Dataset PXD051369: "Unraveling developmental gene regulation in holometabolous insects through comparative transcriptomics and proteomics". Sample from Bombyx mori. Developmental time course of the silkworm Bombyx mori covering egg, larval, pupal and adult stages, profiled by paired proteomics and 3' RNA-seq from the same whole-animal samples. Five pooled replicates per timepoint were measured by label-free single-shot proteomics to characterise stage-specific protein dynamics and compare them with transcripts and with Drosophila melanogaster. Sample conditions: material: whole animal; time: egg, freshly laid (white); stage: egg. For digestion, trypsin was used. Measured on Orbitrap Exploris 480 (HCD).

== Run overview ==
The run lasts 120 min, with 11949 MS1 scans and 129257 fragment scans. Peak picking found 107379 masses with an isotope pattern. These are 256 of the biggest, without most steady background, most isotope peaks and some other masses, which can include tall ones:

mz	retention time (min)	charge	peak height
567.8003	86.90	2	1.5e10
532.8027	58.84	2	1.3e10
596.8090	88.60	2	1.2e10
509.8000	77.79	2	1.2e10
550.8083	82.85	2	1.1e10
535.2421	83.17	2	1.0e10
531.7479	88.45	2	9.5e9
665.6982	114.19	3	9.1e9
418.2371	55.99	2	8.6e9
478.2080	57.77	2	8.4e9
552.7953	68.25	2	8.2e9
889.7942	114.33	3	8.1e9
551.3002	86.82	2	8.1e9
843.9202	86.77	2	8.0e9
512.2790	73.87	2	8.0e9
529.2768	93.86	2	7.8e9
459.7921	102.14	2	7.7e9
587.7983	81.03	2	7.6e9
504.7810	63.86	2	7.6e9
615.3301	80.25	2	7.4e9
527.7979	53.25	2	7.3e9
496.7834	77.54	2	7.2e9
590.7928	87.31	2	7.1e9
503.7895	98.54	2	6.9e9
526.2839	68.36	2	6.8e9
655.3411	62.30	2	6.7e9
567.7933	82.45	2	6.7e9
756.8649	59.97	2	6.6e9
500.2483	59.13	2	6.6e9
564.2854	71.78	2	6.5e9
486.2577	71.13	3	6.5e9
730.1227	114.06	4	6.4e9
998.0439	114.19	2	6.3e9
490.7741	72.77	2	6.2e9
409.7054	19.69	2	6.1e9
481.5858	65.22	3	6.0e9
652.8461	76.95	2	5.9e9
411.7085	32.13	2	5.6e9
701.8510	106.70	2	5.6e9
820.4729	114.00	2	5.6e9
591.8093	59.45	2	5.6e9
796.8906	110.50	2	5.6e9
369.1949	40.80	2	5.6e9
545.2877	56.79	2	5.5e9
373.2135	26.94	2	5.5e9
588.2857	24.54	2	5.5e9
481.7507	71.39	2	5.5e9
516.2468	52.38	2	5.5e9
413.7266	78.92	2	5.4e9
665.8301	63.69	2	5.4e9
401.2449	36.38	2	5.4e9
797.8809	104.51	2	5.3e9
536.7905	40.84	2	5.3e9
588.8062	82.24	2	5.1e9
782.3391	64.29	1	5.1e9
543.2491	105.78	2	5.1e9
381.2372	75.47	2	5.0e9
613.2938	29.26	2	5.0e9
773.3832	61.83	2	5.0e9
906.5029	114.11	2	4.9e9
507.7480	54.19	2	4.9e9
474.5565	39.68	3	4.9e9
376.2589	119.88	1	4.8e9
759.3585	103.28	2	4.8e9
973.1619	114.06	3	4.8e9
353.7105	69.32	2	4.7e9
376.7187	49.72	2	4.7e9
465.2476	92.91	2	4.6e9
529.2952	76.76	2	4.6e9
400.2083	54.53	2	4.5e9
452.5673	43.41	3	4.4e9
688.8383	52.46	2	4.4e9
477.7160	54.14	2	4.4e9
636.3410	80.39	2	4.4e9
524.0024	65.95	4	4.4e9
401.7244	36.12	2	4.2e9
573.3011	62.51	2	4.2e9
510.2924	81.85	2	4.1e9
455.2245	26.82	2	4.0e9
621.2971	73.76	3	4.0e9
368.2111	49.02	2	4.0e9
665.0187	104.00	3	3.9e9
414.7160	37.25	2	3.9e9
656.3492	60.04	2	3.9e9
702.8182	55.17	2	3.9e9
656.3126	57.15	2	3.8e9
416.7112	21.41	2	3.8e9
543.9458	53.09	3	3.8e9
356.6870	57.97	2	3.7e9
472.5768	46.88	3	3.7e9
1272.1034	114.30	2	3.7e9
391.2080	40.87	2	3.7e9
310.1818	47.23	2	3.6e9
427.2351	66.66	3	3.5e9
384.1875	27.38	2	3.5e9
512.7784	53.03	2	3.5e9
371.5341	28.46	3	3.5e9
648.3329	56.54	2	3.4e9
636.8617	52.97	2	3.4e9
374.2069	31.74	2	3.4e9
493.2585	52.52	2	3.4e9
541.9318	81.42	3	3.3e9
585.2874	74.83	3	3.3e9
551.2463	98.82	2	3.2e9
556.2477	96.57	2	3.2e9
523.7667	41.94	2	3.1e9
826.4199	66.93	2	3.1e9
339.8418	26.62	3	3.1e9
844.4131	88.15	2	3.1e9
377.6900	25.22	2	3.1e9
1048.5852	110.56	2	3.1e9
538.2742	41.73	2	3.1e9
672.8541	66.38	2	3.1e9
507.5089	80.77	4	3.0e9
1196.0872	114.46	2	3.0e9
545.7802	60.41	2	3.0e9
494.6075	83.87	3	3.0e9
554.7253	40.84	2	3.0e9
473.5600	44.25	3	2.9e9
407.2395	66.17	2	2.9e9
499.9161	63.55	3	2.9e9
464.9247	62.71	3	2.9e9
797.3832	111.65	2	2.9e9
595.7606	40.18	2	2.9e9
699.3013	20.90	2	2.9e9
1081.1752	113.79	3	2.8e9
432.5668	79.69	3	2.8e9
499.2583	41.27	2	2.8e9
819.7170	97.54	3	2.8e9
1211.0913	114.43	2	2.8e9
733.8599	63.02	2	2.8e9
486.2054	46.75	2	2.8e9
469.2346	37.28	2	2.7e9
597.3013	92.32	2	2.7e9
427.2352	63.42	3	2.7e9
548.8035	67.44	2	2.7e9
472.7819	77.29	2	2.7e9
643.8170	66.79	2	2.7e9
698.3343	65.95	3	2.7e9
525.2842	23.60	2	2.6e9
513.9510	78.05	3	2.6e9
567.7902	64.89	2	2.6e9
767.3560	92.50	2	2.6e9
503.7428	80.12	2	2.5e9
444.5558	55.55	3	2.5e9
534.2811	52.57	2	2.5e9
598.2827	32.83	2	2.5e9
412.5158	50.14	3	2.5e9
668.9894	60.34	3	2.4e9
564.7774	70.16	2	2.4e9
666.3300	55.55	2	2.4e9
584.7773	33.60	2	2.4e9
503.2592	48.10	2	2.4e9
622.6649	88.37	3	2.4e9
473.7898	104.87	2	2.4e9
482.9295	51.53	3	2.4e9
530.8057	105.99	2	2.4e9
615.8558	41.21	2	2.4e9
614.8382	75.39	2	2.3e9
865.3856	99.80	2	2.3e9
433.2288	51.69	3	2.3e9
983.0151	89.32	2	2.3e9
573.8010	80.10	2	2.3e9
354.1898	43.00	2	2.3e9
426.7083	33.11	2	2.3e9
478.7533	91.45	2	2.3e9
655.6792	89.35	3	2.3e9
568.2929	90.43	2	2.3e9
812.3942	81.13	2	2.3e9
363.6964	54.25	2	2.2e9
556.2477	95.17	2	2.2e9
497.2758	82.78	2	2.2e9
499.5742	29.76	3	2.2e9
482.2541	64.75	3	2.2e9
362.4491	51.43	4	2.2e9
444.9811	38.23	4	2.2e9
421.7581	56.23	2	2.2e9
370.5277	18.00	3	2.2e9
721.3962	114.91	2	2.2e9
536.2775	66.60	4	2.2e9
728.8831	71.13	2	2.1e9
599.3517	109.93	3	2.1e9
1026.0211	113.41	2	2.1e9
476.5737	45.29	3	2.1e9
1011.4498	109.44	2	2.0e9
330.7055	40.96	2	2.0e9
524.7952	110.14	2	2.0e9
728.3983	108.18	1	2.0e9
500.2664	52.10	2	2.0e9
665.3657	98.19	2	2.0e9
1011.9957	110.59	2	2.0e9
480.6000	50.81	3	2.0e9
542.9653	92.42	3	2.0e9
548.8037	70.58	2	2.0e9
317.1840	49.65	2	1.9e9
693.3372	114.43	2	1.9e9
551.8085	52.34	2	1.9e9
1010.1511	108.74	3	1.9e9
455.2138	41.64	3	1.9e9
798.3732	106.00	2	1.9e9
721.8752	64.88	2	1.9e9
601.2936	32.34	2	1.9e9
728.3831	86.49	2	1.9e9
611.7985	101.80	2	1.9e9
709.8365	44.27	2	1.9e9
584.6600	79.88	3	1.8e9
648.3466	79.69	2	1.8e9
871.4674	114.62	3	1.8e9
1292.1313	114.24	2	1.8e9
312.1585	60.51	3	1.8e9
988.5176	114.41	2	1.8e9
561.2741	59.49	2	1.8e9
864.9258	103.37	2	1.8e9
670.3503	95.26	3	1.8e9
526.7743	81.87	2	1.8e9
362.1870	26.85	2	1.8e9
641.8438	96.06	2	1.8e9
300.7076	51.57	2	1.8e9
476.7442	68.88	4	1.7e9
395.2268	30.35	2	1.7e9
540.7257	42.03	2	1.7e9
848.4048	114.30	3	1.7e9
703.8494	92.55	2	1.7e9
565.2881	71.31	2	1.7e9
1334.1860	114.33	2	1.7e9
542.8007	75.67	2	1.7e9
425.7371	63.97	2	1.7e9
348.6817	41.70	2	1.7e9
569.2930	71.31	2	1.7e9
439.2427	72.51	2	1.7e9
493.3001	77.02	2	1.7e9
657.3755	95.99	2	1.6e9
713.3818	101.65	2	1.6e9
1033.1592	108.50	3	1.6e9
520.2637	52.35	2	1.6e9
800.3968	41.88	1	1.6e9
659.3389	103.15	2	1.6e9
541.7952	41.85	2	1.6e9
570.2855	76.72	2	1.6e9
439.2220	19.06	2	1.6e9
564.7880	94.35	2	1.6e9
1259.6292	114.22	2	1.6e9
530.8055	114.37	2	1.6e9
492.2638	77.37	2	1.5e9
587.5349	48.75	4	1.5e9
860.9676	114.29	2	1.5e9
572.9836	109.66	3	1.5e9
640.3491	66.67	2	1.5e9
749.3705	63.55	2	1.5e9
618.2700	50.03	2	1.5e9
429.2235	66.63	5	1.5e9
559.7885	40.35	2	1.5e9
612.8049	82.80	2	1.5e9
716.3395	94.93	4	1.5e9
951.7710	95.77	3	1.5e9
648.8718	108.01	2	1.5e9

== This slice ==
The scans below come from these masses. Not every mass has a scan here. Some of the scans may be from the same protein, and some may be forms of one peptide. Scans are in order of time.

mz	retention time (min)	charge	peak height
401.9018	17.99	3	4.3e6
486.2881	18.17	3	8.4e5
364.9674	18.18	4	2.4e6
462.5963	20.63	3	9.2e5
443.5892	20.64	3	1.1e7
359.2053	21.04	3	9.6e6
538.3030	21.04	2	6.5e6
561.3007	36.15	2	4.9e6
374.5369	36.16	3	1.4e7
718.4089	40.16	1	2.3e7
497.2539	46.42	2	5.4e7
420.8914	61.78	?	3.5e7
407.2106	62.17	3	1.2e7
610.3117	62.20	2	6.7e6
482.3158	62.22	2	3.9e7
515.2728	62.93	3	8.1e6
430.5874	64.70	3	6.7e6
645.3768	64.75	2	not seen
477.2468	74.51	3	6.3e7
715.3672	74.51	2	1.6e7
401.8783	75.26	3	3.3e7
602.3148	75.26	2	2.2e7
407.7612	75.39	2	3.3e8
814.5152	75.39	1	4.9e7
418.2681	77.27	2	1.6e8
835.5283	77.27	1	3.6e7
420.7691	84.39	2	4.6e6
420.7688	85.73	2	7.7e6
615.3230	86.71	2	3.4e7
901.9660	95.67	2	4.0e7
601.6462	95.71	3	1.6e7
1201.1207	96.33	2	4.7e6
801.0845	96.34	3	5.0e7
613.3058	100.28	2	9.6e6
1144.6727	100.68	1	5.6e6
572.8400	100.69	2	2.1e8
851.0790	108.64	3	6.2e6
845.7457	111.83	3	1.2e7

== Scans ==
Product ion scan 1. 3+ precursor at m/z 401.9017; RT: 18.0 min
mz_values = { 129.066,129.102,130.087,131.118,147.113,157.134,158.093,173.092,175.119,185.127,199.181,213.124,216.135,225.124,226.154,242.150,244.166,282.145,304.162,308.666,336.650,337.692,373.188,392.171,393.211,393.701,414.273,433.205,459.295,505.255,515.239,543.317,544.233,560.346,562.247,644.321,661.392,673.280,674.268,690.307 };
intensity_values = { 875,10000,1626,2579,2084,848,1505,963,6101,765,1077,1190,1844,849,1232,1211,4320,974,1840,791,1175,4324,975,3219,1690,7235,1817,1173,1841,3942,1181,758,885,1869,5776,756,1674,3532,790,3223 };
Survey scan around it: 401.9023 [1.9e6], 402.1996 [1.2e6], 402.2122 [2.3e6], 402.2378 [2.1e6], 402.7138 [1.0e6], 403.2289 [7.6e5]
Assignments: 129.102 (y1-H2O), 130.087 (y1-NH3), 147.113 (y1), 213.124 (b2-NH3), 244.166 (y2), 414.273 (b4), 459.295 (y4), 543.317 (b5), 560.346 (y5), 661.392 (y6)
Candidates, best first:
  KTAIETTSKPK (prob. 0.99)
Protein: Short-chain dehydrogenase/reductase (BmSDR1, D4Q9I1)

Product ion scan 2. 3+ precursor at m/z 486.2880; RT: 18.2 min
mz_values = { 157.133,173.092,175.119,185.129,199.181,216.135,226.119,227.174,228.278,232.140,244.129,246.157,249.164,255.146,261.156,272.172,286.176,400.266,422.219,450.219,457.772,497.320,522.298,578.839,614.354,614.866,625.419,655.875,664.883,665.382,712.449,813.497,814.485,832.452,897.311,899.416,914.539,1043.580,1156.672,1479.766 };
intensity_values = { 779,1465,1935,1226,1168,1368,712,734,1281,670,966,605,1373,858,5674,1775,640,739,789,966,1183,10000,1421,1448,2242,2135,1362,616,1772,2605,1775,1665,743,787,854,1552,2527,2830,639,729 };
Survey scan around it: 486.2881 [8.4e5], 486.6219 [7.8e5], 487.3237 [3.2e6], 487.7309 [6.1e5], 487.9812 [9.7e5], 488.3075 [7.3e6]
Relative to scan 1, this peptide measures about 253.16 Da heavier. Shifted by that mass: that scan's y1 to 400.266 (y3 here), y2 to 497.320 (y4 here), y4 to 712.449 (y6 here), y5 to 813.497 (y7 here), y6 to 914.539 (y8 here).
Assignments: 157.133 (AI-CO internal), 173.092 (TA internal), 175.119 (y1), 185.129 (AI internal), 216.135 (SK internal), 249.164 (y4^2), 255.146 (y2-NH3), 272.172 (y2), 286.176 (TAI internal), 400.266 (y3), 457.772 (y8^2), 497.320 (y4), 522.298 (y9^2), 578.839 (y10^2), 614.354 (y11^2), 625.419 (y5), 655.875 (y12-H2O^2), 664.883 (y12^2), 665.382 (y12^2 iso1), 712.449 (y6), 813.497 (y7), 832.452 (b8), 914.539 (y8), 1043.580 (y9), 1156.672 (y10)
Candidates, best first:
  KTAIETTSKPKPR (prob. 0.99)
Protein: Short-chain dehydrogenase/reductase (BmSDR1, D4Q9I1)

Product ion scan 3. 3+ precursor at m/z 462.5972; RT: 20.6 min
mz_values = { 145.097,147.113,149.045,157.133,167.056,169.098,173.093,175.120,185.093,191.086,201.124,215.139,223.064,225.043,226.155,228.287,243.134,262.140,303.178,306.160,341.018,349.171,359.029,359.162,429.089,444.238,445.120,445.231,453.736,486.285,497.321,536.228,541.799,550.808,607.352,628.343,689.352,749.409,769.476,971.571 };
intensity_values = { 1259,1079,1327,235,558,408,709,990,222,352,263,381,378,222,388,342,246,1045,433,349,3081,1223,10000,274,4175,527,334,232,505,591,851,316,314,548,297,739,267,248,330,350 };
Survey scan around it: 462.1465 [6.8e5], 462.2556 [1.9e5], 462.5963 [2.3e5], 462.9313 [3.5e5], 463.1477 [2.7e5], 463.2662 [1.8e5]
Assignments: 145.097 (a2), 173.093 (b2), 175.120 (y1), 445.231 (b8^2), 486.285 (y8^2), 497.321 (y4), 541.799 (y9-H2O^2), 550.808 (y9^2), 607.352 (y10^2), 769.476 (y6), 971.571 (y8)
Candidates, best first:
  TAIETTSK[+57.0215]PKPR (prob. 0.70)
  other (prob. 0.30)
Protein: Short-chain dehydrogenase/reductase (BmSDR1, D4Q9I1), if the peptide is right

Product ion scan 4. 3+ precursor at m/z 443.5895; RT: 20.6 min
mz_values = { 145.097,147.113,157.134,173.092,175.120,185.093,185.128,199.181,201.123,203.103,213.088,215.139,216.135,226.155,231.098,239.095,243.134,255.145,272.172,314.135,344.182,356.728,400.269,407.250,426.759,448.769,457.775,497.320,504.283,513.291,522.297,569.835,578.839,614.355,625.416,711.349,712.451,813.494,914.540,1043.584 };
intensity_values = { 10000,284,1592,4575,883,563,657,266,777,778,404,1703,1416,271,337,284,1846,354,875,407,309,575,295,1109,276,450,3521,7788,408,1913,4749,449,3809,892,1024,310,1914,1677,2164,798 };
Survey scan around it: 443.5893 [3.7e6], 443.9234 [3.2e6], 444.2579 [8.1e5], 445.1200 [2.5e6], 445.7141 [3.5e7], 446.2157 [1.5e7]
Against scan 2, this peptide measures about 128.10 Da lighter. Recurring here: scan 2's y6, y7, y8, y8^2, y9, y9^2, y10^2 and y11^2.
Assignments: 145.097 (a2), 157.134 (AI-CO internal), 173.092 (b2), 175.120 (y1), 185.093 (TT-H2O internal), 185.128 (AI internal), 203.103 (TT internal), 213.088 (ET-H2O internal), 215.139 (IE-CO internal), 216.135 (SK internal), 226.155 (KP internal), 231.098 (ET internal), 243.134 (IE internal), 255.145 (y2-NH3), 272.172 (y2), 344.182 (IET internal), 356.728 (y6^2), 400.269 (y3), 407.250 (y7^2), 448.769 (y8-H2O^2), 457.775 (y8^2), 497.320 (y4), 513.291 (y9-H2O^2), 522.297 (y9^2), 569.835 (y10-H2O^2), 578.839 (y10^2), 614.355 (y11^2), 625.416 (y5), 712.451 (y6), 813.494 (y7), 914.540 (y8), 1043.584 (y9)
Candidates, best first:
  TAIETTSKPKPR (prob. 0.99)
Protein: Short-chain dehydrogenase/reductase (BmSDR1, D4Q9I1)

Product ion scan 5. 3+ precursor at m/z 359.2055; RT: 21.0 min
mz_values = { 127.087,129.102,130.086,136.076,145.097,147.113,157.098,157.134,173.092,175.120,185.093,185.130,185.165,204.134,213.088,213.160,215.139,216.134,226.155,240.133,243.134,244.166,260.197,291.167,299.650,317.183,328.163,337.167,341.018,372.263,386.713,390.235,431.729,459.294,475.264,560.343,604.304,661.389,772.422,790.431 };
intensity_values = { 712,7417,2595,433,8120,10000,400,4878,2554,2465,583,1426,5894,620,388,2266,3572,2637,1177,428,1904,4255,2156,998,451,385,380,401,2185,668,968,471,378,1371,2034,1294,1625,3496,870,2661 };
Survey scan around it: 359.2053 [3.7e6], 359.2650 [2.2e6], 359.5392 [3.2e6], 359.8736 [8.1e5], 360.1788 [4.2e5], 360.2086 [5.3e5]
Against scan 1, the neutral mass is about 128.09 Da lighter. Recurring here: that scan's y1, y2, y4, y5 and y6.
Assignments: 129.102 (y1-H2O), 130.086 (y1-NH3), 145.097 (a2), 147.113 (y1), 157.134 (AI-CO internal), 173.092 (b2), 185.130 (AI internal), 215.139 (IE-CO internal), 216.134 (SK internal), 226.155 (y2-H2O), 243.134 (IE internal), 244.166 (y2), 317.183 (TSK internal), 372.263 (y3), 386.713 (y7-H2O^2), 459.294 (y4), 560.343 (y5), 661.389 (y6), 772.422 (y7-H2O), 790.431 (y7)
Candidates, best first:
  TAIETTSKPK (prob. 0.99)
Protein: Short-chain dehydrogenase/reductase (BmSDR1, D4Q9I1)

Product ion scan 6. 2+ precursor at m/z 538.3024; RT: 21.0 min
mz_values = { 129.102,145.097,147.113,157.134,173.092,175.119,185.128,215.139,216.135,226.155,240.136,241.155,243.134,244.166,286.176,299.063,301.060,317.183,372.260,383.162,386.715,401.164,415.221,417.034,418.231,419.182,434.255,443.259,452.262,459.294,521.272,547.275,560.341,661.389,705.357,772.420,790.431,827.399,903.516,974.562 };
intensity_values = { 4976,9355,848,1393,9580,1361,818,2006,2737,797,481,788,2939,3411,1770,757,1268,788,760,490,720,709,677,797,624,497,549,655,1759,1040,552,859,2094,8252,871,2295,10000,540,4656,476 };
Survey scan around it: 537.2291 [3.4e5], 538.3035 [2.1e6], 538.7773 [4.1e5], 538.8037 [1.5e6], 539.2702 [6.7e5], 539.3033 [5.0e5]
The same neutral mass as scan 5, in a different charge state and at about the same time. Shared peaks include that scan's b2, y1, y2, y3, y4, y5, y6 and y7.
Assignments: 129.102 (y1-H2O), 145.097 (a2), 147.113 (y1), 157.134 (AI-CO internal), 173.092 (b2), 185.128 (AI internal), 215.139 (IE-CO internal), 216.135 (SK internal), 226.155 (y2-H2O), 243.134 (IE internal), 244.166 (y2), 286.176 (b3), 317.183 (TSK internal), 372.260 (y3), 386.715 (y7-H2O^2), 415.221 (b4), 418.231 (TTSK internal), 443.259 (y8-H2O^2), 452.262 (y8^2), 459.294 (y4), 560.341 (y5), 661.389 (y6), 772.420 (y7-H2O), 790.431 (y7), 903.516 (y8)
Candidates, best first:
  TAIETTSKPK (prob. 0.99)
Protein: Short-chain dehydrogenase/reductase (BmSDR1, D4Q9I1)

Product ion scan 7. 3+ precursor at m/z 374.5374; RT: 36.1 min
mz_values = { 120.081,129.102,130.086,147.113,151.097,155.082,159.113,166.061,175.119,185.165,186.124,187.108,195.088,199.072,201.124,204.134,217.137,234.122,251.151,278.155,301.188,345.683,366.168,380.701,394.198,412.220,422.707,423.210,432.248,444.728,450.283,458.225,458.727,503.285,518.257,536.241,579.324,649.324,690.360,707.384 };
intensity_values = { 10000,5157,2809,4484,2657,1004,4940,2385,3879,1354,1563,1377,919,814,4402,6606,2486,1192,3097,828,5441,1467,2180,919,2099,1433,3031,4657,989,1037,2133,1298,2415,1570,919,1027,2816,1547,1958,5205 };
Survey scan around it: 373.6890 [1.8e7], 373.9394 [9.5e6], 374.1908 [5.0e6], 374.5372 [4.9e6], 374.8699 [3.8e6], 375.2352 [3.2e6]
Assignments: 120.081 (imm(F)), 129.102 (y1-H2O), 130.086 (y1-NH3), 147.113 (y1), 201.124 (a2), 345.683 (y5-NH3^2), 450.283 (y3), 579.324 (y4), 690.360 (y5-NH3), 707.384 (y5)
Candidates, best first:
  VESVQEFRK (prob. 0.99)
Protein: Short-chain dehydrogenase/reductase (BmSDR1, D4Q9I1)

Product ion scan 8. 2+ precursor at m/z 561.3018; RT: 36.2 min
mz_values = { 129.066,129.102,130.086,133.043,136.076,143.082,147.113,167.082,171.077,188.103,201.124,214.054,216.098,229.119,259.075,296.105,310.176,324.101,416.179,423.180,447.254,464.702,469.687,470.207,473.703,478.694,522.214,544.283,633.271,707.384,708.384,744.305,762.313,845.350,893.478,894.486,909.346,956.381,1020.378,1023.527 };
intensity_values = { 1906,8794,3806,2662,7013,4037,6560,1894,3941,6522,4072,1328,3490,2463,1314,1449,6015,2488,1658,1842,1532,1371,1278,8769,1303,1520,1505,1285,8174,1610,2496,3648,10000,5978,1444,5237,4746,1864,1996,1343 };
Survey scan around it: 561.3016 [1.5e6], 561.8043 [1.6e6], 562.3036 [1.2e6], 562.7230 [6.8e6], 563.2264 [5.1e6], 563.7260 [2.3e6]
Assignments: 129.102 (y1-H2O), 130.086 (y1-NH3), 147.113 (y1), 201.124 (a2), 229.119 (b2), 707.384 (y5), 893.478 (y7)
Candidates, best first:
  VESVQEFRK (prob. 0.90)
Protein: Short-chain dehydrogenase/reductase (BmSDR1, D4Q9I1)

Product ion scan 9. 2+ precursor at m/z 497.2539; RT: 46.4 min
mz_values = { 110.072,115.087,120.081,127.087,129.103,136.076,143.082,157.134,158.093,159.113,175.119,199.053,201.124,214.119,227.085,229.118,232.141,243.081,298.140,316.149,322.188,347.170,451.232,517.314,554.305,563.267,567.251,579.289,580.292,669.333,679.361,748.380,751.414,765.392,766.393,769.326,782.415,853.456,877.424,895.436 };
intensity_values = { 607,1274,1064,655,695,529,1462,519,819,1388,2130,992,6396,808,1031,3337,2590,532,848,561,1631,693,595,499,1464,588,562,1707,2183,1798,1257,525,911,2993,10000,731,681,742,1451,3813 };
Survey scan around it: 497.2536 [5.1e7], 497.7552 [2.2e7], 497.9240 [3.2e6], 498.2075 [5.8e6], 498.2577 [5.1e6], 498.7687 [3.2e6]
Against scan 8, the neutral mass is about 128.10 Da lighter. Shared peaks include that scan's b2. Moved by the same mass: that scan's y5 to 579.289 (y4 here), y7 to 765.392 (y6 here).
Assignments: 120.081 (imm(F)), 158.093 (y1-NH3), 175.119 (y1), 201.124 (a2), 229.118 (b2), 298.140 (b3-H2O), 316.149 (b3), 322.188 (y2), 451.232 (y3), 579.289 (y4), 765.392 (y6)
Candidates, best first:
  VESVQEFR (prob. 0.99)
Protein: Short-chain dehydrogenase/reductase (BmSDR1, D4Q9I1)

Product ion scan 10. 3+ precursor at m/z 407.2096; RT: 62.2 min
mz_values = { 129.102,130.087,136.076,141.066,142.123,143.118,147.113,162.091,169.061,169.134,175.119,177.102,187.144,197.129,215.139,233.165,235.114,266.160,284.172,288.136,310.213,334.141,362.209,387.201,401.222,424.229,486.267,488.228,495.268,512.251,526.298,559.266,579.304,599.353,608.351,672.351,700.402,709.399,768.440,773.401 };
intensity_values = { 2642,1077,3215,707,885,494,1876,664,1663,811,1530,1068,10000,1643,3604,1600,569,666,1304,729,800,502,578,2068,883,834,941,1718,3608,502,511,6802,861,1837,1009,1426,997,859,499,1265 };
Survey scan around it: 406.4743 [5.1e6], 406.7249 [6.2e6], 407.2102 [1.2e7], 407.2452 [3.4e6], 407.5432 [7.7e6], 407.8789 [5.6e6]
Assignments: 129.102 (y1-H2O), 130.087 (y1-NH3), 147.113 (y1), 169.061 (b2-H2O), 266.160 (y2-H2O), 284.172 (y2), 334.141 (b3), 362.209 (FIT internal), 387.201 (y7^2), 424.229 (y4-CH4SO), 488.228 (y4), 495.268 (y5-CH4SO), 559.266 (y5), 608.351 (y6-CH4SO), 672.351 (y6), 709.399 (y7-CH4SO), 773.401 (y7)
Candidates, best first:
  EGFITIAGM[+15.9949]HK (prob. 0.99)
Protein: Short-chain dehydrogenase/reductase (BmSDR1, D4Q9I1)

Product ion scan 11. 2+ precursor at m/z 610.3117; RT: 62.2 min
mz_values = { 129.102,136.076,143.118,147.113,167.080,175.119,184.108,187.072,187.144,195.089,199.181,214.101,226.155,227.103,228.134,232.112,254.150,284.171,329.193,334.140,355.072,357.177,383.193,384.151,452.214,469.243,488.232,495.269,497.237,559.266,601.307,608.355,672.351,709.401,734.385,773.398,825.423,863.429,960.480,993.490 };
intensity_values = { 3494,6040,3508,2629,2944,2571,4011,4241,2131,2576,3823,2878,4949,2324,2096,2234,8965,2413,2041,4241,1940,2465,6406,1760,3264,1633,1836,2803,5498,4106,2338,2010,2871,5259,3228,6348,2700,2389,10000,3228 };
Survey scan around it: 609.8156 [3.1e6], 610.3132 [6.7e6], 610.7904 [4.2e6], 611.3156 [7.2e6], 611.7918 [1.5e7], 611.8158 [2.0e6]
Same neutral mass as scan 10, at another charge and at about the same time. The peaks in common include scan 10's b3, y1, y2, y4, y5, y6 and y7.
Assignments: 129.102 (y1-H2O), 147.113 (y1), 187.072 (b2), 284.171 (y2), 334.140 (b3), 488.232 (y4), 495.269 (y5-CH4SO), 559.266 (y5), 601.307 (precursor-H2O^2), 608.355 (y6-CH4SO), 672.351 (y6), 709.401 (y7-CH4SO), 773.398 (y7)
Candidates, best first:
  EGFITIAGM[+15.9949]HK (prob. 0.99)
Protein: Short-chain dehydrogenase/reductase (BmSDR1, D4Q9I1)

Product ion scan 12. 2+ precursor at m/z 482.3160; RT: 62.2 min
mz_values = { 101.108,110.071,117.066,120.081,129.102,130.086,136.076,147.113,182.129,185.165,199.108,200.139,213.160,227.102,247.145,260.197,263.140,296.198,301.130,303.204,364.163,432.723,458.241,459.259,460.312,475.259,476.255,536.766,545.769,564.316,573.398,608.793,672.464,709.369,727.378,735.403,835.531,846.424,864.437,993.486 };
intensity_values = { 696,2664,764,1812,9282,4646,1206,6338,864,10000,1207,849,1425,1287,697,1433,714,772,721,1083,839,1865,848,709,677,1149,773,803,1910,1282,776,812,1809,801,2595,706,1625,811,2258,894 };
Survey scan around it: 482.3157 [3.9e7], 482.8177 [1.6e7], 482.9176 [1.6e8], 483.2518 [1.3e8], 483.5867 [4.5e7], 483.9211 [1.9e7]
Assignments: 101.108 (a1), 129.102 (y1-H2O), 130.086 (y1-NH3), 136.076 (imm(Y)), 147.113 (y1), 260.197 (y2), 460.312 (y4), 573.398 (y5), 672.464 (y6), 835.531 (y7)
Candidates, best first:
  KYVLTVLK (prob. 0.99)
Protein: Short-chain dehydrogenase/reductase (BmSDR1, D4Q9I1)

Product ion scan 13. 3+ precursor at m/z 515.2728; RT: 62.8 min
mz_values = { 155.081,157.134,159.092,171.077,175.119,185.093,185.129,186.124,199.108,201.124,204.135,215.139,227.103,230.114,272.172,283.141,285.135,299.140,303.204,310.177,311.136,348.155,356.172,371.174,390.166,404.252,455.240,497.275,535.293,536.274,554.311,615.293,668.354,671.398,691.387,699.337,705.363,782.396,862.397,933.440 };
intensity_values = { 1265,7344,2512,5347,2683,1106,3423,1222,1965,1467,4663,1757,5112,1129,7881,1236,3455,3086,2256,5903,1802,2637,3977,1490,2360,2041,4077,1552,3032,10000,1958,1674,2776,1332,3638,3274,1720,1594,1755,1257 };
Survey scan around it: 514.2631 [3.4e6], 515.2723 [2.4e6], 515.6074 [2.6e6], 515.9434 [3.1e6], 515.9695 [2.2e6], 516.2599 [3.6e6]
Assignments: 186.124 (y2-H2O), 204.135 (y2), 285.135 (b2), 303.204 (y3), 356.172 (b3), 404.252 (y4), 455.240 (b4), 535.293 (y5), 554.311 (b5), 668.354 (b6), 691.387 (y7), 782.396 (b7)
Candidates, best first:
  FHAVVNNAGVMTVGK (prob. 0.99)
Protein: Short-chain dehydrogenase/reductase (BmSDR1, D4Q9I1)
Another precursor seems to contribute: ALATQQAYYPEYK, 3+, precursor 515.92. Ions: 185.129 (b2), 310.177 (y2), 536.274 (y4), 699.337 (y5), 862.397 (y6), 933.440 (y7)

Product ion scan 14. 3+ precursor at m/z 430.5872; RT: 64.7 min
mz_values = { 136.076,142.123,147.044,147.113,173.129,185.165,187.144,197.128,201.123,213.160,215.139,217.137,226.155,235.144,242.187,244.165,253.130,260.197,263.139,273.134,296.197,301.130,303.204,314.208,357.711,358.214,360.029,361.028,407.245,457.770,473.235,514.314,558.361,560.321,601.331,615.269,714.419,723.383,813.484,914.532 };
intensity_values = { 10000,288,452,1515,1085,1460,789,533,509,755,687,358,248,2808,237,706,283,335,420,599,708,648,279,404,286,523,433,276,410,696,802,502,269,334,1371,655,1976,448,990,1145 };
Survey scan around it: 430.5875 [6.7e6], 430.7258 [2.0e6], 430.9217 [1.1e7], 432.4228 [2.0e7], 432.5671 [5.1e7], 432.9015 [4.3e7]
Assignments: 136.076 (imm(Y)), 147.113 (y1), 173.129 (TV-CO internal), 185.165 (VL-CO internal), 187.144 (LT-CO internal), 197.128 (LT-H2O internal), 201.123 (TV internal), 213.160 (VL internal), 215.139 (LT internal), 226.155 (y2-H2O), 235.144 (a2), 242.187 (LK internal), 244.165 (y2), 263.139 (b2), 296.197 (VLT-H2O internal), 314.208 (VLT internal), 357.711 (y6^2), 407.245 (y7^2), 457.770 (y8^2), 473.235 (y4), 514.314 (y9^2), 601.331 (y5), 714.419 (y6), 813.484 (y7), 914.532 (y8)
Candidates, best first:
  YVLTVLKDNPK (prob. 0.99)
Protein: Short-chain dehydrogenase/reductase (BmSDR1, D4Q9I1)

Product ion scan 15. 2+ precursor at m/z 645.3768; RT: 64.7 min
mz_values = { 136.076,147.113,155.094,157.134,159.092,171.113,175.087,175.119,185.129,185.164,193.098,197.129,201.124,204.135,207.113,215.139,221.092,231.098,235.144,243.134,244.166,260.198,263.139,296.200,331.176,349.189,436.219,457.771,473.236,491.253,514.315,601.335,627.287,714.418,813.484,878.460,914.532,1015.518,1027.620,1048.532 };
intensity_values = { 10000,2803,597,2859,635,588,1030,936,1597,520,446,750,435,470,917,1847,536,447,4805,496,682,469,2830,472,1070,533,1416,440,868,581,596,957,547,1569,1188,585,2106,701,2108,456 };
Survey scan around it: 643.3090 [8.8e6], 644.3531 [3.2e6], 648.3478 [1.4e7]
Same neutral mass as scan 14, in a different charge state and at about the same time. Shared peaks include scan 14's y2, y4, y5, y6, y7, y8, y8^2 and y9^2.
Assignments: 136.076 (imm(Y)), 147.113 (y1), 197.129 (LT-H2O internal), 201.124 (TV internal), 215.139 (LT internal), 235.144 (a2), 244.166 (y2), 263.139 (b2), 457.771 (y8^2), 473.236 (y4), 514.315 (y9^2), 601.335 (y5), 714.418 (y6), 813.484 (y7), 914.532 (y8), 1027.620 (y9)
Candidates, best first:
  YVLTVLKDNPK (prob. 0.99)
Protein: Short-chain dehydrogenase/reductase (BmSDR1, D4Q9I1)

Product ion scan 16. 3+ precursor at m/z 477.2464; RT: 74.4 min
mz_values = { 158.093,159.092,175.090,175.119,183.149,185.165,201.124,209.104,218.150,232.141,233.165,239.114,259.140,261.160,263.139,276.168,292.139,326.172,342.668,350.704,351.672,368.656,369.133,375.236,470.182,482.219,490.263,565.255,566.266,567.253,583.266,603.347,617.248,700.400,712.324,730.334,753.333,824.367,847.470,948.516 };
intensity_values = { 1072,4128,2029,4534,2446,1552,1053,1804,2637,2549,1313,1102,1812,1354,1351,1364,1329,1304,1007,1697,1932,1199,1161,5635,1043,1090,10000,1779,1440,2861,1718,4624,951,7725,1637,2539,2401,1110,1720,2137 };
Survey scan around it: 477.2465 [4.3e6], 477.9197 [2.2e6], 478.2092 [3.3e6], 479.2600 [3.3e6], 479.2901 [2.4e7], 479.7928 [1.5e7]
Assignments: 158.093 (y1-NH3), 175.119 (y1), 201.124 (VT internal), 209.104 (AH internal), 239.114 (HT internal), 259.140 (y2-NH3), 276.168 (y2), 292.139 (b5^2), 326.172 (PLD internal), 350.704 (y6^2), 369.133 (C[+57.0215]AH internal), 375.236 (y3), 470.182 (C[+57.0215]AHT internal), 482.219 (b4), 490.263 (y4), 565.255 (b5-H2O), 583.266 (b5), 603.347 (y5), 700.400 (y6), 712.324 (b6-H2O), 730.334 (b6), 847.470 (y7), 948.516 (y8)
Candidates, best first:
  LC[+57.0215]AHTFPLDVTR (prob. 0.99)
Protein: Short-chain dehydrogenase/reductase (BmSDR1, D4Q9I1)

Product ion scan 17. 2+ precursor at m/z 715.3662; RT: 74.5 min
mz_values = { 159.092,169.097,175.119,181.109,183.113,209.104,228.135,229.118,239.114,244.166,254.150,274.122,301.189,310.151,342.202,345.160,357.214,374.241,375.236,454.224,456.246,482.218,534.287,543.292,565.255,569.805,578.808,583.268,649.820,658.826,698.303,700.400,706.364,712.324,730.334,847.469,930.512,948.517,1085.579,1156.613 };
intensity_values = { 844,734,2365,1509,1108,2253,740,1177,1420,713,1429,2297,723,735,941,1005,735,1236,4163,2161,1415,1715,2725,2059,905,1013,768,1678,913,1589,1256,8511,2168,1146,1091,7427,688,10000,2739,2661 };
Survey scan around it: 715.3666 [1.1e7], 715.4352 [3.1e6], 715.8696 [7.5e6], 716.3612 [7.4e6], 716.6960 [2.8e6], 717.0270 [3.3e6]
The same neutral mass as scan 16, in a different charge state and at about the same time. The peaks in common include scan 16's b4, b5, b6, y1, y3, y6, y7 and y8.
Assignments: 175.119 (y1), 181.109 (AH-CO internal), 209.104 (AH internal), 229.118 (LD internal), 239.114 (HT internal), 274.122 (b2), 310.151 (AHT internal), 345.160 (b3), 375.236 (y3), 454.224 (a4), 482.218 (b4), 534.287 (y9-H2O^2), 543.292 (y9^2), 565.255 (b5-H2O), 569.805 (y10-H2O^2), 578.808 (y10^2), 583.268 (b5), 649.820 (y11-H2O^2), 658.826 (y11^2), 700.400 (y6), 706.364 (precursor-H2O^2), 712.324 (b6-H2O), 730.334 (b6), 847.469 (y7), 930.512 (y8-H2O), 948.517 (y8), 1085.579 (y9), 1156.613 (y10)
Candidates, best first:
  LC[+57.0215]AHTFPLDVTR (prob. 0.99)
Protein: Short-chain dehydrogenase/reductase (BmSDR1, D4Q9I1)

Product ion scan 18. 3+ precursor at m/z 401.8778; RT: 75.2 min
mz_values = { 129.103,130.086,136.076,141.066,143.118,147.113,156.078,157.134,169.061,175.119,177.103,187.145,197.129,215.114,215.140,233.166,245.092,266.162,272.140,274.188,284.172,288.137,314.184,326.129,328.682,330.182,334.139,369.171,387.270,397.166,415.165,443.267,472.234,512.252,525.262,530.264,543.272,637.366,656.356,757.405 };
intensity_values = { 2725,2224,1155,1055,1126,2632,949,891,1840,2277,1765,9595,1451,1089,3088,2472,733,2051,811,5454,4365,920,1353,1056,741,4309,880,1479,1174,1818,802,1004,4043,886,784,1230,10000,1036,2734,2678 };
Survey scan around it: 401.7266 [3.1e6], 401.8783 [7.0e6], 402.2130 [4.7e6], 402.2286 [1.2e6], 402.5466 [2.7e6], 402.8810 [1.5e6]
Against scan 10, this peptide measures about 16.00 Da lighter. Shared peaks include scan 10's b3, y1 and y2. Shifted by that mass: that scan's y4 to 472.234, y5 to 543.272, y6 to 656.356, y7 to 757.405.
Assignments: 129.103 (y1-H2O), 130.086 (y1-NH3), 147.113 (y1), 169.061 (b2-H2O), 266.162 (y2-H2O), 272.140 (y5^2), 284.172 (y2), 326.129 (GMH internal), 328.682 (y6^2), 334.139 (b3), 397.166 (AGMH internal), 472.234 (y4), 530.264 (b5-H2O), 543.272 (y5), 656.356 (y6), 757.405 (y7)
Candidates, best first:
  EGFITIAGMHK (prob. 0.99)
Protein: Short-chain dehydrogenase/reductase (BmSDR1, D4Q9I1)

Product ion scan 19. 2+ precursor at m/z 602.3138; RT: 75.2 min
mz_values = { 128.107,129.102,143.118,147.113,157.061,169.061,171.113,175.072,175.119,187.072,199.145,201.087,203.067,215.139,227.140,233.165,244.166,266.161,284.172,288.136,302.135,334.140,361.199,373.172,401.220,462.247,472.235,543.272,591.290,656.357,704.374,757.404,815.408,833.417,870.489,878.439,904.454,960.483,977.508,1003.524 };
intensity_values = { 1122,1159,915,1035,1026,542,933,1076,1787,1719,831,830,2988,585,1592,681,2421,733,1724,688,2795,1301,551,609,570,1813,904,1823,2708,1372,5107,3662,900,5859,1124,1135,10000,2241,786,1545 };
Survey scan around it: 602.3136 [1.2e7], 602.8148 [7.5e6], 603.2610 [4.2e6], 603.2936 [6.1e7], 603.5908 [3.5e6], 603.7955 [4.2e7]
The same neutral mass as scan 18, at another charge and at about the same time. Recurring here: that scan's b3, y1, y2, y4, y5, y6 and y7.
Assignments: 129.102 (y1-H2O), 147.113 (y1), 169.061 (b2-H2O), 187.072 (b2), 266.161 (y2-H2O), 284.172 (y2), 334.140 (b3), 472.235 (y4), 543.272 (y5), 656.357 (y6), 757.404 (y7), 870.489 (y8)
Candidates, best first:
  EGFITIAGMHK (prob. 0.99)
Protein: Short-chain dehydrogenase/reductase (BmSDR1, D4Q9I1)

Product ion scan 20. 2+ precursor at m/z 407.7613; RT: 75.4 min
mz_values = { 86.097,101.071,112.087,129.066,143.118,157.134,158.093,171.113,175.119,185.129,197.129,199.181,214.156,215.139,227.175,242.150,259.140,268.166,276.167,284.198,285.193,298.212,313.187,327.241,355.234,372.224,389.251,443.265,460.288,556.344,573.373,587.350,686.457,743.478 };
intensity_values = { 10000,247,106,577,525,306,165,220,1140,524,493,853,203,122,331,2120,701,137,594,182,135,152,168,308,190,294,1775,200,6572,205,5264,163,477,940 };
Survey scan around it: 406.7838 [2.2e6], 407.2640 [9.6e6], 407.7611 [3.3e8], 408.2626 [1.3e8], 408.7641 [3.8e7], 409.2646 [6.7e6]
Assignments: 86.097 (imm(L/I)), 101.071 (a2), 112.087 (imm(R-NH3)), 129.066 (b2), 143.118 (GL-CO internal), 157.134 (LA-CO internal), 158.093 (y1-NH3), 171.113 (GL internal), 175.119 (y1), 185.129 (LA internal), 197.129 (LT-H2O internal), 199.181 (LL-CO internal), 214.156 (a3), 215.139 (LT internal), 227.175 (LL internal), 242.150 (b3), 259.140 (y2-NH3), 276.167 (y2), 284.198 (GLL internal), 298.212 (LLA internal), 327.241 (a4), 355.234 (b4), 372.224 (y3-NH3), 389.251 (y3), 443.265 (y4-NH3), 460.288 (y4), 556.344 (y5-NH3), 573.373 (y5), 686.457 (y6), 743.478 (y7)
Candidates, best first:
  AGLLALTR (prob. 0.99)
Protein: Short-chain dehydrogenase/reductase (BmSDR1, D4Q9I1)

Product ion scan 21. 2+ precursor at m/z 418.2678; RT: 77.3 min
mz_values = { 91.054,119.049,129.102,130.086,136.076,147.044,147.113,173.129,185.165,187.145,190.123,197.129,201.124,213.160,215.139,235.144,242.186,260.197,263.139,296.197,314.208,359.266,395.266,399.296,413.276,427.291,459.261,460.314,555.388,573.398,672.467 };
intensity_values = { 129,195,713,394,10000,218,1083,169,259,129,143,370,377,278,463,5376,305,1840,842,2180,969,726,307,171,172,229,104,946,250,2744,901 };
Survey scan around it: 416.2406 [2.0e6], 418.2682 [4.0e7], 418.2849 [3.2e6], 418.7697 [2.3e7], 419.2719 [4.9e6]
Against scan 12, the neutral mass is about 128.10 Da lighter. Recurring here: scan 12's y1, y2, y4, y5 and y6.
Assignments: 129.102 (y1-H2O), 130.086 (y1-NH3), 136.076 (imm(Y)), 147.113 (y1), 173.129 (TV-CO internal), 185.165 (VL-CO internal), 187.145 (LT-CO internal), 197.129 (LT-H2O internal), 201.124 (TV internal), 213.160 (VL internal), 215.139 (LT internal), 235.144 (a2), 242.186 (y2-H2O), 260.197 (y2), 263.139 (b2), 296.197 (VLT-H2O internal), 314.208 (VLT internal), 359.266 (y3), 413.276 (VLTV internal), 427.291 (LTVL internal), 459.261 (b4-H2O), 460.314 (y4), 555.388 (y5-H2O), 573.398 (y5), 672.467 (y6)
Candidates, best first:
  YVLTVLK (prob. 0.99)
Protein: Short-chain dehydrogenase/reductase (BmSDR1, D4Q9I1)

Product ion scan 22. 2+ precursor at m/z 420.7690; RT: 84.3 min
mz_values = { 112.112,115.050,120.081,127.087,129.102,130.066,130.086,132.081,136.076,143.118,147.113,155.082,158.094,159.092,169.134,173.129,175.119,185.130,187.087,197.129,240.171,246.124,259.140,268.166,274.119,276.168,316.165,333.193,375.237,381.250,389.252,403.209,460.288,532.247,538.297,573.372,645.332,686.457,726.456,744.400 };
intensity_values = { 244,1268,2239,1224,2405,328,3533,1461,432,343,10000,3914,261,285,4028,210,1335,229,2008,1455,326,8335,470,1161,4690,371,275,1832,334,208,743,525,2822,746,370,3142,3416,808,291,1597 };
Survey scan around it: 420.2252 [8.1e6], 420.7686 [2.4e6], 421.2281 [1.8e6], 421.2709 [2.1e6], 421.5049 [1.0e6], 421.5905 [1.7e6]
Compared with scan 20, this peptide measures about 26.02 Da heavier. Recurring here: scan 20's y1, y2, y3, y4, y5 and y6. Moved by the same mass: that scan's b2 to 155.082, b3 to 268.166, b4 to 381.250.
Assignments: 127.087 (a2), 155.082 (b2), 158.094 (y1-NH3), 175.119 (y1), 240.171 (a3), 259.140 (y2-NH3), 268.166 (b3), 276.168 (y2), 381.250 (b4), 389.252 (y3), 460.288 (y4), 573.372 (y5), 686.457 (y6), 726.456 (y7-NH3)
Candidates, best first:
  [+26.0157]-AGLLALTR (prob. 0.85)
  other (prob. 0.15)
Protein: Short-chain dehydrogenase/reductase (BmSDR1, D4Q9I1)

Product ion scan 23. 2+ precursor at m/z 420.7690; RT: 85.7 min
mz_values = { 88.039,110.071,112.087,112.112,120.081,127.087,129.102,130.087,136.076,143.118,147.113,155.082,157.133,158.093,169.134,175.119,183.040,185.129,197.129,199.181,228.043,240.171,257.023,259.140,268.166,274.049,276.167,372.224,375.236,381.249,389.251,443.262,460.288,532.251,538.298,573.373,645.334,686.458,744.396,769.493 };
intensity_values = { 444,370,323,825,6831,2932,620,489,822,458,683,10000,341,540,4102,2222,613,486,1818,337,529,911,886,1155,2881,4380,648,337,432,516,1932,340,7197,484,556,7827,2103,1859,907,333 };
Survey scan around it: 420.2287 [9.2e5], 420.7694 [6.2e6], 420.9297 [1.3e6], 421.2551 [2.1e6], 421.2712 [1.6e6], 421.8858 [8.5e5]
The same precursor as scan 22. Recurring here: that scan's b3, b4, y1, y2, y3, y4, y5 and y6.
Assignments: 112.087 (imm(R-NH3)), 127.087 (a2), 155.082 (b2), 157.133 (LA-CO internal), 158.093 (y1-NH3), 175.119 (y1), 185.129 (LA internal), 240.171 (a3), 259.140 (y2-NH3), 268.166 (b3), 276.167 (y2), 372.224 (y3-NH3), 381.249 (b4), 389.251 (y3), 443.262 (y4-NH3), 460.288 (y4), 573.373 (y5), 686.458 (y6)
Candidates, best first:
  [+26.0157]-AGLLALTR (prob. 0.75)
  other (prob. 0.25)
Protein: Short-chain dehydrogenase/reductase (BmSDR1, D4Q9I1), if the peptide is right

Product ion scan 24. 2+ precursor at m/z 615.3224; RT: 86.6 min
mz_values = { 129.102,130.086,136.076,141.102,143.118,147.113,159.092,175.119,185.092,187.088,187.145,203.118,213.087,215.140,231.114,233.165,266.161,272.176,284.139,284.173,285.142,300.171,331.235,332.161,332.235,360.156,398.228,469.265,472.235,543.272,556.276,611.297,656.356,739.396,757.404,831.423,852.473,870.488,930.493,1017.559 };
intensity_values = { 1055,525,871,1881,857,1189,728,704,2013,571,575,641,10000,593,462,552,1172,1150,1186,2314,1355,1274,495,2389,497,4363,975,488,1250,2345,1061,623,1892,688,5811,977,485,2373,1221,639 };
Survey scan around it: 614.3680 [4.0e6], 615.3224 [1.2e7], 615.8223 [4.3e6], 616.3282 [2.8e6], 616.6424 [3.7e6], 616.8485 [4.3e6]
Relative to scan 19, this peptide measures about 26.02 Da heavier. Shared peaks include scan 19's y1, y2, y4, y5, y6, y7 and y8. Moved by the same mass: scan 19's b2 to 213.087, b3 to 360.156.
Assignments: 129.102 (y1-H2O), 130.086 (y1-NH3), 147.113 (y1), 185.092 (a2), 187.145 (IT-CO internal), 213.087 (b2), 215.140 (IT internal), 266.161 (y2-H2O), 284.173 (y2), 332.161 (a3), 360.156 (b3), 472.235 (y4), 543.272 (y5), 556.276 (b5-H2O), 656.356 (y6), 739.396 (y7-H2O), 757.404 (y7), 852.473 (y8-H2O), 870.488 (y8), 1017.559 (y9)
Candidates, best first:
  [+26.0157]-EGFITIAGMHK (prob. 0.90)
Protein: Short-chain dehydrogenase/reductase (BmSDR1, D4Q9I1)

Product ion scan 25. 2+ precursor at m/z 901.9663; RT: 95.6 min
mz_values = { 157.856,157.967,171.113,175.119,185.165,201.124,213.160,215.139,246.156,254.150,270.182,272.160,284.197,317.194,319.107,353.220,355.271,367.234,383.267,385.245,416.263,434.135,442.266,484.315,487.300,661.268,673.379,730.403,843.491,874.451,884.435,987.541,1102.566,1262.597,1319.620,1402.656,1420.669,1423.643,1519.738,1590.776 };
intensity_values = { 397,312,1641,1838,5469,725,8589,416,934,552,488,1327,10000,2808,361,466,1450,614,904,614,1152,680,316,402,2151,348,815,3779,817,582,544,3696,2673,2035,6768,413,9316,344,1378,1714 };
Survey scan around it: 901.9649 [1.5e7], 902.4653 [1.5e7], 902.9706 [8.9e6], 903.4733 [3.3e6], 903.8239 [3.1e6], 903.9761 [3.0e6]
Assignments: 171.113 (VA internal), 175.119 (y1), 185.165 (a2), 201.124 (VT internal), 213.160 (b2), 246.156 (y2), 254.150 (AVT-H2O internal), 270.182 (VAV internal), 272.160 (AVT internal), 284.197 (b3), 317.194 (y3), 319.107 (TGC[+57.0215] internal), 355.271 (a4), 383.267 (b4), 416.263 (y4), 434.135 (TGC[+57.0215]D internal), 484.315 (b5), 487.300 (y5), 673.379 (y6), 730.403 (y7), 843.491 (y8), 987.541 (y10), 1102.566 (y11), 1262.597 (y12), 1319.620 (y13), 1402.656 (y14-H2O), 1420.669 (y14), 1519.738 (y15), 1590.776 (y16)
Candidates, best first:
  LVAVTGC[+57.0215]DSGLGWAVAAR (prob. 0.99)
Protein: Short-chain dehydrogenase/reductase (BmSDR1, D4Q9I1)

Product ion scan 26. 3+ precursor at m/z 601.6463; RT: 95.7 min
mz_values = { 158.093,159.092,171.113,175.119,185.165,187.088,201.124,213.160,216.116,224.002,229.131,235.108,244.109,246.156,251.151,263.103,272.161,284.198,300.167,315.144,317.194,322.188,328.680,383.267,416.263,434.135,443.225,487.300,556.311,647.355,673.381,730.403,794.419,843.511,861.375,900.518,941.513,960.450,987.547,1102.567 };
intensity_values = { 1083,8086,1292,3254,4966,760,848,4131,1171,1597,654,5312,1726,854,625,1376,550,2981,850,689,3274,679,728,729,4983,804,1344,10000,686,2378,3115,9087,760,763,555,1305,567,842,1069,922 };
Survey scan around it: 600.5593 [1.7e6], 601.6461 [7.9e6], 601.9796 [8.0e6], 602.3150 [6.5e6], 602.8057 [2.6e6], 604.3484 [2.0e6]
The same neutral mass as scan 25, at another charge and at about the same time. The peaks in common include that scan's y2, y3, y4, y5, y6, y7, y10 and y11.
Assignments: 158.093 (y1-NH3), 159.092 (imm(W)), 171.113 (VA internal), 175.119 (y1), 185.165 (a2), 201.124 (VT internal), 213.160 (b2), 229.131 (y2-NH3), 244.109 (GW internal), 246.156 (y2), 272.161 (AVT internal), 284.198 (b3), 300.167 (y3-NH3), 315.144 (GWA internal), 317.194 (y3), 328.680 (y6-NH3^2), 383.267 (b4), 416.263 (y4), 434.135 (TGC[+57.0215]D internal), 487.300 (y5), 673.381 (y6), 730.403 (y7), 960.450 (b10), 987.547 (y10), 1102.567 (y11)
Candidates, best first:
  LVAVTGC[+57.0215]DSGLGWAVAAR (prob. 0.99)
Protein: Short-chain dehydrogenase/reductase (BmSDR1, D4Q9I1)

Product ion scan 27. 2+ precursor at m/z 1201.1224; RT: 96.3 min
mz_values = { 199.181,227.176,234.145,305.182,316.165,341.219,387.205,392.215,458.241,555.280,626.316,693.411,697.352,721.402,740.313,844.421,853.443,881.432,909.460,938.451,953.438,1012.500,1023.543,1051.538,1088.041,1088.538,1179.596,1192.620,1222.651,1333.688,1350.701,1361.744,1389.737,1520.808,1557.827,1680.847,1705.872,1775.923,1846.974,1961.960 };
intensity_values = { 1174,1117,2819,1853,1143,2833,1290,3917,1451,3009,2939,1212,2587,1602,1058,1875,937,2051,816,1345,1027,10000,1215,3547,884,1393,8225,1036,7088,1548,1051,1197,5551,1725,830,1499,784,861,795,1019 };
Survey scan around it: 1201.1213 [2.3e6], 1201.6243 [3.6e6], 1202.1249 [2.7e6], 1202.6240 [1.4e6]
Assignments: 199.181 (a2), 227.176 (b2), 234.145 (y2), 305.182 (y3), 316.165 (PAF internal), 341.219 (b3), 387.205 (PAFA internal), 392.215 (y4), 458.241 (PAFAA internal), 555.280 (y5), 626.316 (y6), 697.352 (y7), 721.402 (b7), 844.421 (y8), 853.443 (a8), 881.432 (b8), 909.460 (y17^2), 938.451 (b9), 1023.543 (a10), 1051.538 (b10), 1088.041 (y21^2), 1088.538 (y21^2 iso1), 1179.596 (b11), 1192.620 (precursor-NH3^2), 1222.651 (y12), 1333.688 (y13-NH3), 1350.701 (y13), 1361.744 (a13), 1389.737 (b13), 1520.808 (y15), 1557.827 (b15), 1680.847 (y16), 1775.923 (b17), 1846.974 (b18), 1961.960 (y19)
Candidates, best first:
  IINVGSHC[+57.0215]GLQPLPAFAAYSASK (prob. 0.99)
Protein: Short-chain dehydrogenase/reductase (BmSDR1, D4Q9I1)

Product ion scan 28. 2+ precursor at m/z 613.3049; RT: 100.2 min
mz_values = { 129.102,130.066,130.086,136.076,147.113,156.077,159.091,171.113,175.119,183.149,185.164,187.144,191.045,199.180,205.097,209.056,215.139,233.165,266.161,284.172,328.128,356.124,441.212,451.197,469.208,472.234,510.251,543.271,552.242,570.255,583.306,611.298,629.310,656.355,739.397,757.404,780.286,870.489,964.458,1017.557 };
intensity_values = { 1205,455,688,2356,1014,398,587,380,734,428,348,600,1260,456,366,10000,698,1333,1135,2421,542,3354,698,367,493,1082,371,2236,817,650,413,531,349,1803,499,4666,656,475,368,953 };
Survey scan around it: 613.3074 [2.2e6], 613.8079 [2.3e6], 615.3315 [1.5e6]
Against scan 19, this peptide measures about 21.98 Da heavier. Recurring here: that scan's y1, y2, y4, y5, y6, y7 and y8. Moved by the same mass: that scan's b2 to 209.056, b3 to 356.124.
Assignments: 129.102 (y1-H2O), 130.086 (y1-NH3), 147.113 (y1), 187.144 (IT-CO internal), 191.045 (b2-H2O), 205.097 (GF internal), 209.056 (b2), 215.139 (IT internal), 266.161 (y2-H2O), 284.172 (y2), 328.128 (a3), 356.124 (b3), 441.212 (a4), 451.197 (b4-H2O), 469.208 (b4), 472.234 (y4), 543.271 (y5), 552.242 (b5-H2O), 570.255 (b5), 656.355 (y6), 739.397 (y7-H2O), 757.404 (y7), 870.489 (y8), 1017.557 (y9)
Candidates, best first:
  EGFITIAGMHK with a sodium ion in place of a proton (+21.982 Da) (unlocalised) (prob. 0.90)
Protein: Short-chain dehydrogenase/reductase (BmSDR1, D4Q9I1)

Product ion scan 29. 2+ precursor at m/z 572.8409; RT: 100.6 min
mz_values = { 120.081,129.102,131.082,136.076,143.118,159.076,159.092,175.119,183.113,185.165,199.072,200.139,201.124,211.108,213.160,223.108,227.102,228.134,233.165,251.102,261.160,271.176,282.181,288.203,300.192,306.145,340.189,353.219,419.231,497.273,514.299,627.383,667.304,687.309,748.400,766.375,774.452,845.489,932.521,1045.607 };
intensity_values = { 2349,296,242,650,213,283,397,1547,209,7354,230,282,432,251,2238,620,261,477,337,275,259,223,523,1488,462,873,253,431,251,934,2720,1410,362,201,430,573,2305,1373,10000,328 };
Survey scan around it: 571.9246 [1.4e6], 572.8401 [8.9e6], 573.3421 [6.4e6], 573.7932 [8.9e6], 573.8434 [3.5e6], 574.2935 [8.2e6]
Assignments: 120.081 (imm(F)), 131.082 (SA-CO internal), 159.076 (SA internal), 175.119 (y1), 183.113 (IS-H2O internal), 185.165 (a2), 201.124 (IS internal), 213.160 (b2), 227.102 (PE internal), 233.165 (FL-CO internal), 261.160 (FL internal), 271.176 (y2-NH3), 282.181 (b3-H2O), 288.203 (y2), 300.192 (b3), 306.145 (SAF internal), 340.189 (LPE internal), 353.219 (b4-H2O), 419.231 (ISAF internal), 497.273 (y4-NH3), 514.299 (y4), 627.383 (y5), 774.452 (y6), 845.489 (y7), 932.521 (y8), 1045.607 (y9)
Candidates, best first:
  VISAFLPEIR (prob. 0.99)
Protein: Short-chain dehydrogenase/reductase (BmSDR1, D4Q9I1)

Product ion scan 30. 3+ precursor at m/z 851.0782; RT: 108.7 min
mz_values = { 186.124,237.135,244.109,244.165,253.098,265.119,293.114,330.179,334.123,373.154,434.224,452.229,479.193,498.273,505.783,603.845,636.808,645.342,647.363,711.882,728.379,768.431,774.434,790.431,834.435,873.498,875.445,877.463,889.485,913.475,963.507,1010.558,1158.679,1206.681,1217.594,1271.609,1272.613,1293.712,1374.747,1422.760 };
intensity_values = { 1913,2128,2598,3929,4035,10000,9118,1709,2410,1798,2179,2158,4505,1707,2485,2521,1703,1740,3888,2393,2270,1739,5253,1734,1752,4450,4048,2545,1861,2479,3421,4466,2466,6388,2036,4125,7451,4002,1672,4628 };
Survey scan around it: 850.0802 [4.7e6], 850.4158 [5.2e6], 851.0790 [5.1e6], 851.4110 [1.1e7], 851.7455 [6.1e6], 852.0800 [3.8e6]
Assignments: 237.135 (VH internal), 265.119 (a2), 293.114 (b2), 334.123 (WM[+15.9949] internal), 434.224 (y4), 479.193 (b3), 505.783 (y9^2), 603.845 (y11^2), 647.363 (y12^2), 711.882 (y13^2), 768.431 (y14^2), 774.434 (y7), 873.498 (y8), 877.463 (y16^2), 963.507 (y18^2), 1010.558 (y9), 1206.681 (y11), 1293.712 (y12), 1422.760 (y13)
Candidates, best first:
  YEWM[+15.9949]TASMIESPVHVNLLGAMR (prob. 0.99)
Protein: Short-chain dehydrogenase/reductase (BmSDR1, D4Q9I1)

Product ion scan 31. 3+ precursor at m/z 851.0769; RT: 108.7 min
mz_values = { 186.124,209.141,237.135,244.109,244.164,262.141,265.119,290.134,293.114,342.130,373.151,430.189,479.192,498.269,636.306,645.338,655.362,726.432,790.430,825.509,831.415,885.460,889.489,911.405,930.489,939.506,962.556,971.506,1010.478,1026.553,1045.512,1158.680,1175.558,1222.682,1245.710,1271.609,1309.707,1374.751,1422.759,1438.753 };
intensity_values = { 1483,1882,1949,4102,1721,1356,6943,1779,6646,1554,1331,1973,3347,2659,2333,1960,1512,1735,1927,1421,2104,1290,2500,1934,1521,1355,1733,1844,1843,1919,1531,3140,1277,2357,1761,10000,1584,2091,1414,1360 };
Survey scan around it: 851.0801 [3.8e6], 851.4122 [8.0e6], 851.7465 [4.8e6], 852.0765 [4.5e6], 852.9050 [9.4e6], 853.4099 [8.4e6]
Assignments: 265.119 (a2), 293.114 (b2), 479.192 (b3), 655.362 (y12^2), 726.432 (y7-CH4SO), 790.430 (y7), 885.460 (y16^2), 889.489 (y8), 939.506 (y18-CH4SO^2), 962.556 (y9-CH4SO), 971.506 (y18^2), 1026.553 (y9), 1158.680 (y11-CH4SO), 1222.682 (y11), 1245.710 (y12-CH4SO), 1309.707 (y12), 1374.751 (y13-CH4SO), 1438.753 (y13)
Candidates, best first:
  YEWMTASMIESPVHVNLLGAM[+15.9949]R (prob. 0.90)
Protein: Short-chain dehydrogenase/reductase (BmSDR1, D4Q9I1)

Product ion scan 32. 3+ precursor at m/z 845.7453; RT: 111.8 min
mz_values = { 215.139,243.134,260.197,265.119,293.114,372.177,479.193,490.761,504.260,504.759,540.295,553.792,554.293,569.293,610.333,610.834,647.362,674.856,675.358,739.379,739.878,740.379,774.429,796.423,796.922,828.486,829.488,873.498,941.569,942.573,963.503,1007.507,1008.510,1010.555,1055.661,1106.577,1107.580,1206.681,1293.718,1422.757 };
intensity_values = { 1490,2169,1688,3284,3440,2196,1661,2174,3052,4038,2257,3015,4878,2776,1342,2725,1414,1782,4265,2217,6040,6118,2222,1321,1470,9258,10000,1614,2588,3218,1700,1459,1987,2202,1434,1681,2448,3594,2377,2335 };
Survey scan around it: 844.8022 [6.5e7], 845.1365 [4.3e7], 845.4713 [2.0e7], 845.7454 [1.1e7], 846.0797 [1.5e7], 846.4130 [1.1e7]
Against scan 31, the neutral mass is about 15.99 Da lighter. Shared peaks include scan 31's b2 and b3. Shifted by that mass: scan 31's y7 to 774.429, y8 to 873.498, y9 to 1010.555, y11 to 1206.681, y12 to 1293.718.
Assignments: 265.119 (a2), 293.114 (b2), 479.193 (b3), 647.362 (y12^2), 774.429 (y7), 873.498 (y8), 963.503 (y18^2), 1010.555 (y9), 1206.681 (y11), 1293.718 (y12), 1422.757 (y13)
Candidates, best first:
  YEWMTASMIESPVHVNLLGAMR (prob. 0.90)
Protein: Short-chain dehydrogenase/reductase (BmSDR1, D4Q9I1)

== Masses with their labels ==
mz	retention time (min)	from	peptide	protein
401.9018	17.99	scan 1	KTAIETTSKPK	BmSDR1
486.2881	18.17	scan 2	KTAIETTSKPKPR	BmSDR1
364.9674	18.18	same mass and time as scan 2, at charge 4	KTAIETTSKPKPR	BmSDR1
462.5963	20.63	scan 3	TAIETTSK[+57.0215]PKPR (uncertain)	BmSDR1, if the peptide is right
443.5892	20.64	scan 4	TAIETTSKPKPR	BmSDR1
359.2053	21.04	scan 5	TAIETTSKPK	BmSDR1
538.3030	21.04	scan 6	TAIETTSKPK	BmSDR1
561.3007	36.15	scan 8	VESVQEFRK	BmSDR1
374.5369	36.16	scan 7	VESVQEFRK	BmSDR1
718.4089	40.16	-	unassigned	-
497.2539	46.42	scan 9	VESVQEFR	BmSDR1
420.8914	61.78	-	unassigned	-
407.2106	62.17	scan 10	EGFITIAGM[+15.9949]HK	BmSDR1
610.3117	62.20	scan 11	EGFITIAGM[+15.9949]HK	BmSDR1
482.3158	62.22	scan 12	KYVLTVLK	BmSDR1
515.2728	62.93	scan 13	FHAVVNNAGVMTVGK	BmSDR1
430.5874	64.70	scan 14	YVLTVLKDNPK	BmSDR1
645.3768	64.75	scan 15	YVLTVLKDNPK	BmSDR1
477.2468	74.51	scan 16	LC[+57.0215]AHTFPLDVTR	BmSDR1
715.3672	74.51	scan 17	LC[+57.0215]AHTFPLDVTR	BmSDR1
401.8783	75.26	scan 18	EGFITIAGMHK	BmSDR1
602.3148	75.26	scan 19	EGFITIAGMHK	BmSDR1
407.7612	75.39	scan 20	AGLLALTR	BmSDR1
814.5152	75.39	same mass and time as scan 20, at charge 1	AGLLALTR	BmSDR1
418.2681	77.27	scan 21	YVLTVLK	BmSDR1
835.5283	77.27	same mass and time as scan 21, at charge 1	YVLTVLK	BmSDR1
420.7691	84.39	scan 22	[+26.0157]-AGLLALTR	BmSDR1
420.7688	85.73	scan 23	[+26.0157]-AGLLALTR (uncertain)	BmSDR1, if the peptide is right
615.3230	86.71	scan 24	[+26.0157]-EGFITIAGMHK	BmSDR1
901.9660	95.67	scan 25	LVAVTGC[+57.0215]DSGLGWAVAAR	BmSDR1
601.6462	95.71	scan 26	LVAVTGC[+57.0215]DSGLGWAVAAR	BmSDR1
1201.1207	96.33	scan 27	IINVGSHC[+57.0215]GLQPLPAFAAYSASK	BmSDR1
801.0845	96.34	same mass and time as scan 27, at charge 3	IINVGSHC[+57.0215]GLQPLPAFAAYSASK	BmSDR1
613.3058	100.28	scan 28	EGFITIAGMHK + a sodium ion in place of a proton (+21.982 Da) (site open)	BmSDR1
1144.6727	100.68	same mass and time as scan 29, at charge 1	VISAFLPEIR	BmSDR1
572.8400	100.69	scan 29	VISAFLPEIR	BmSDR1
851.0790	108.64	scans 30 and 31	YEWM[+15.9949]TASMIESPVHVNLLGAMR	BmSDR1
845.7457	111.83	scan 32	YEWMTASMIESPVHVNLLGAMR	BmSDR1

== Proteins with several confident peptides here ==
- Scans 1, 2, 4, 5, 6, 7, 8, 9, 10, 11, 12, 13, 14, 15, 16, 17, 18, 19, 20, 21, 22, 24, 25, 26, 27, 28, 29, 30, 31 and 32: 17 peptides of Short-chain dehydrogenase/reductase (BmSDR1, D4Q9I1). These scans cover residues 6-23, 27-37, 50-81 and 84-174 of its 306 residues. Scans 3 and 23 may belong here too.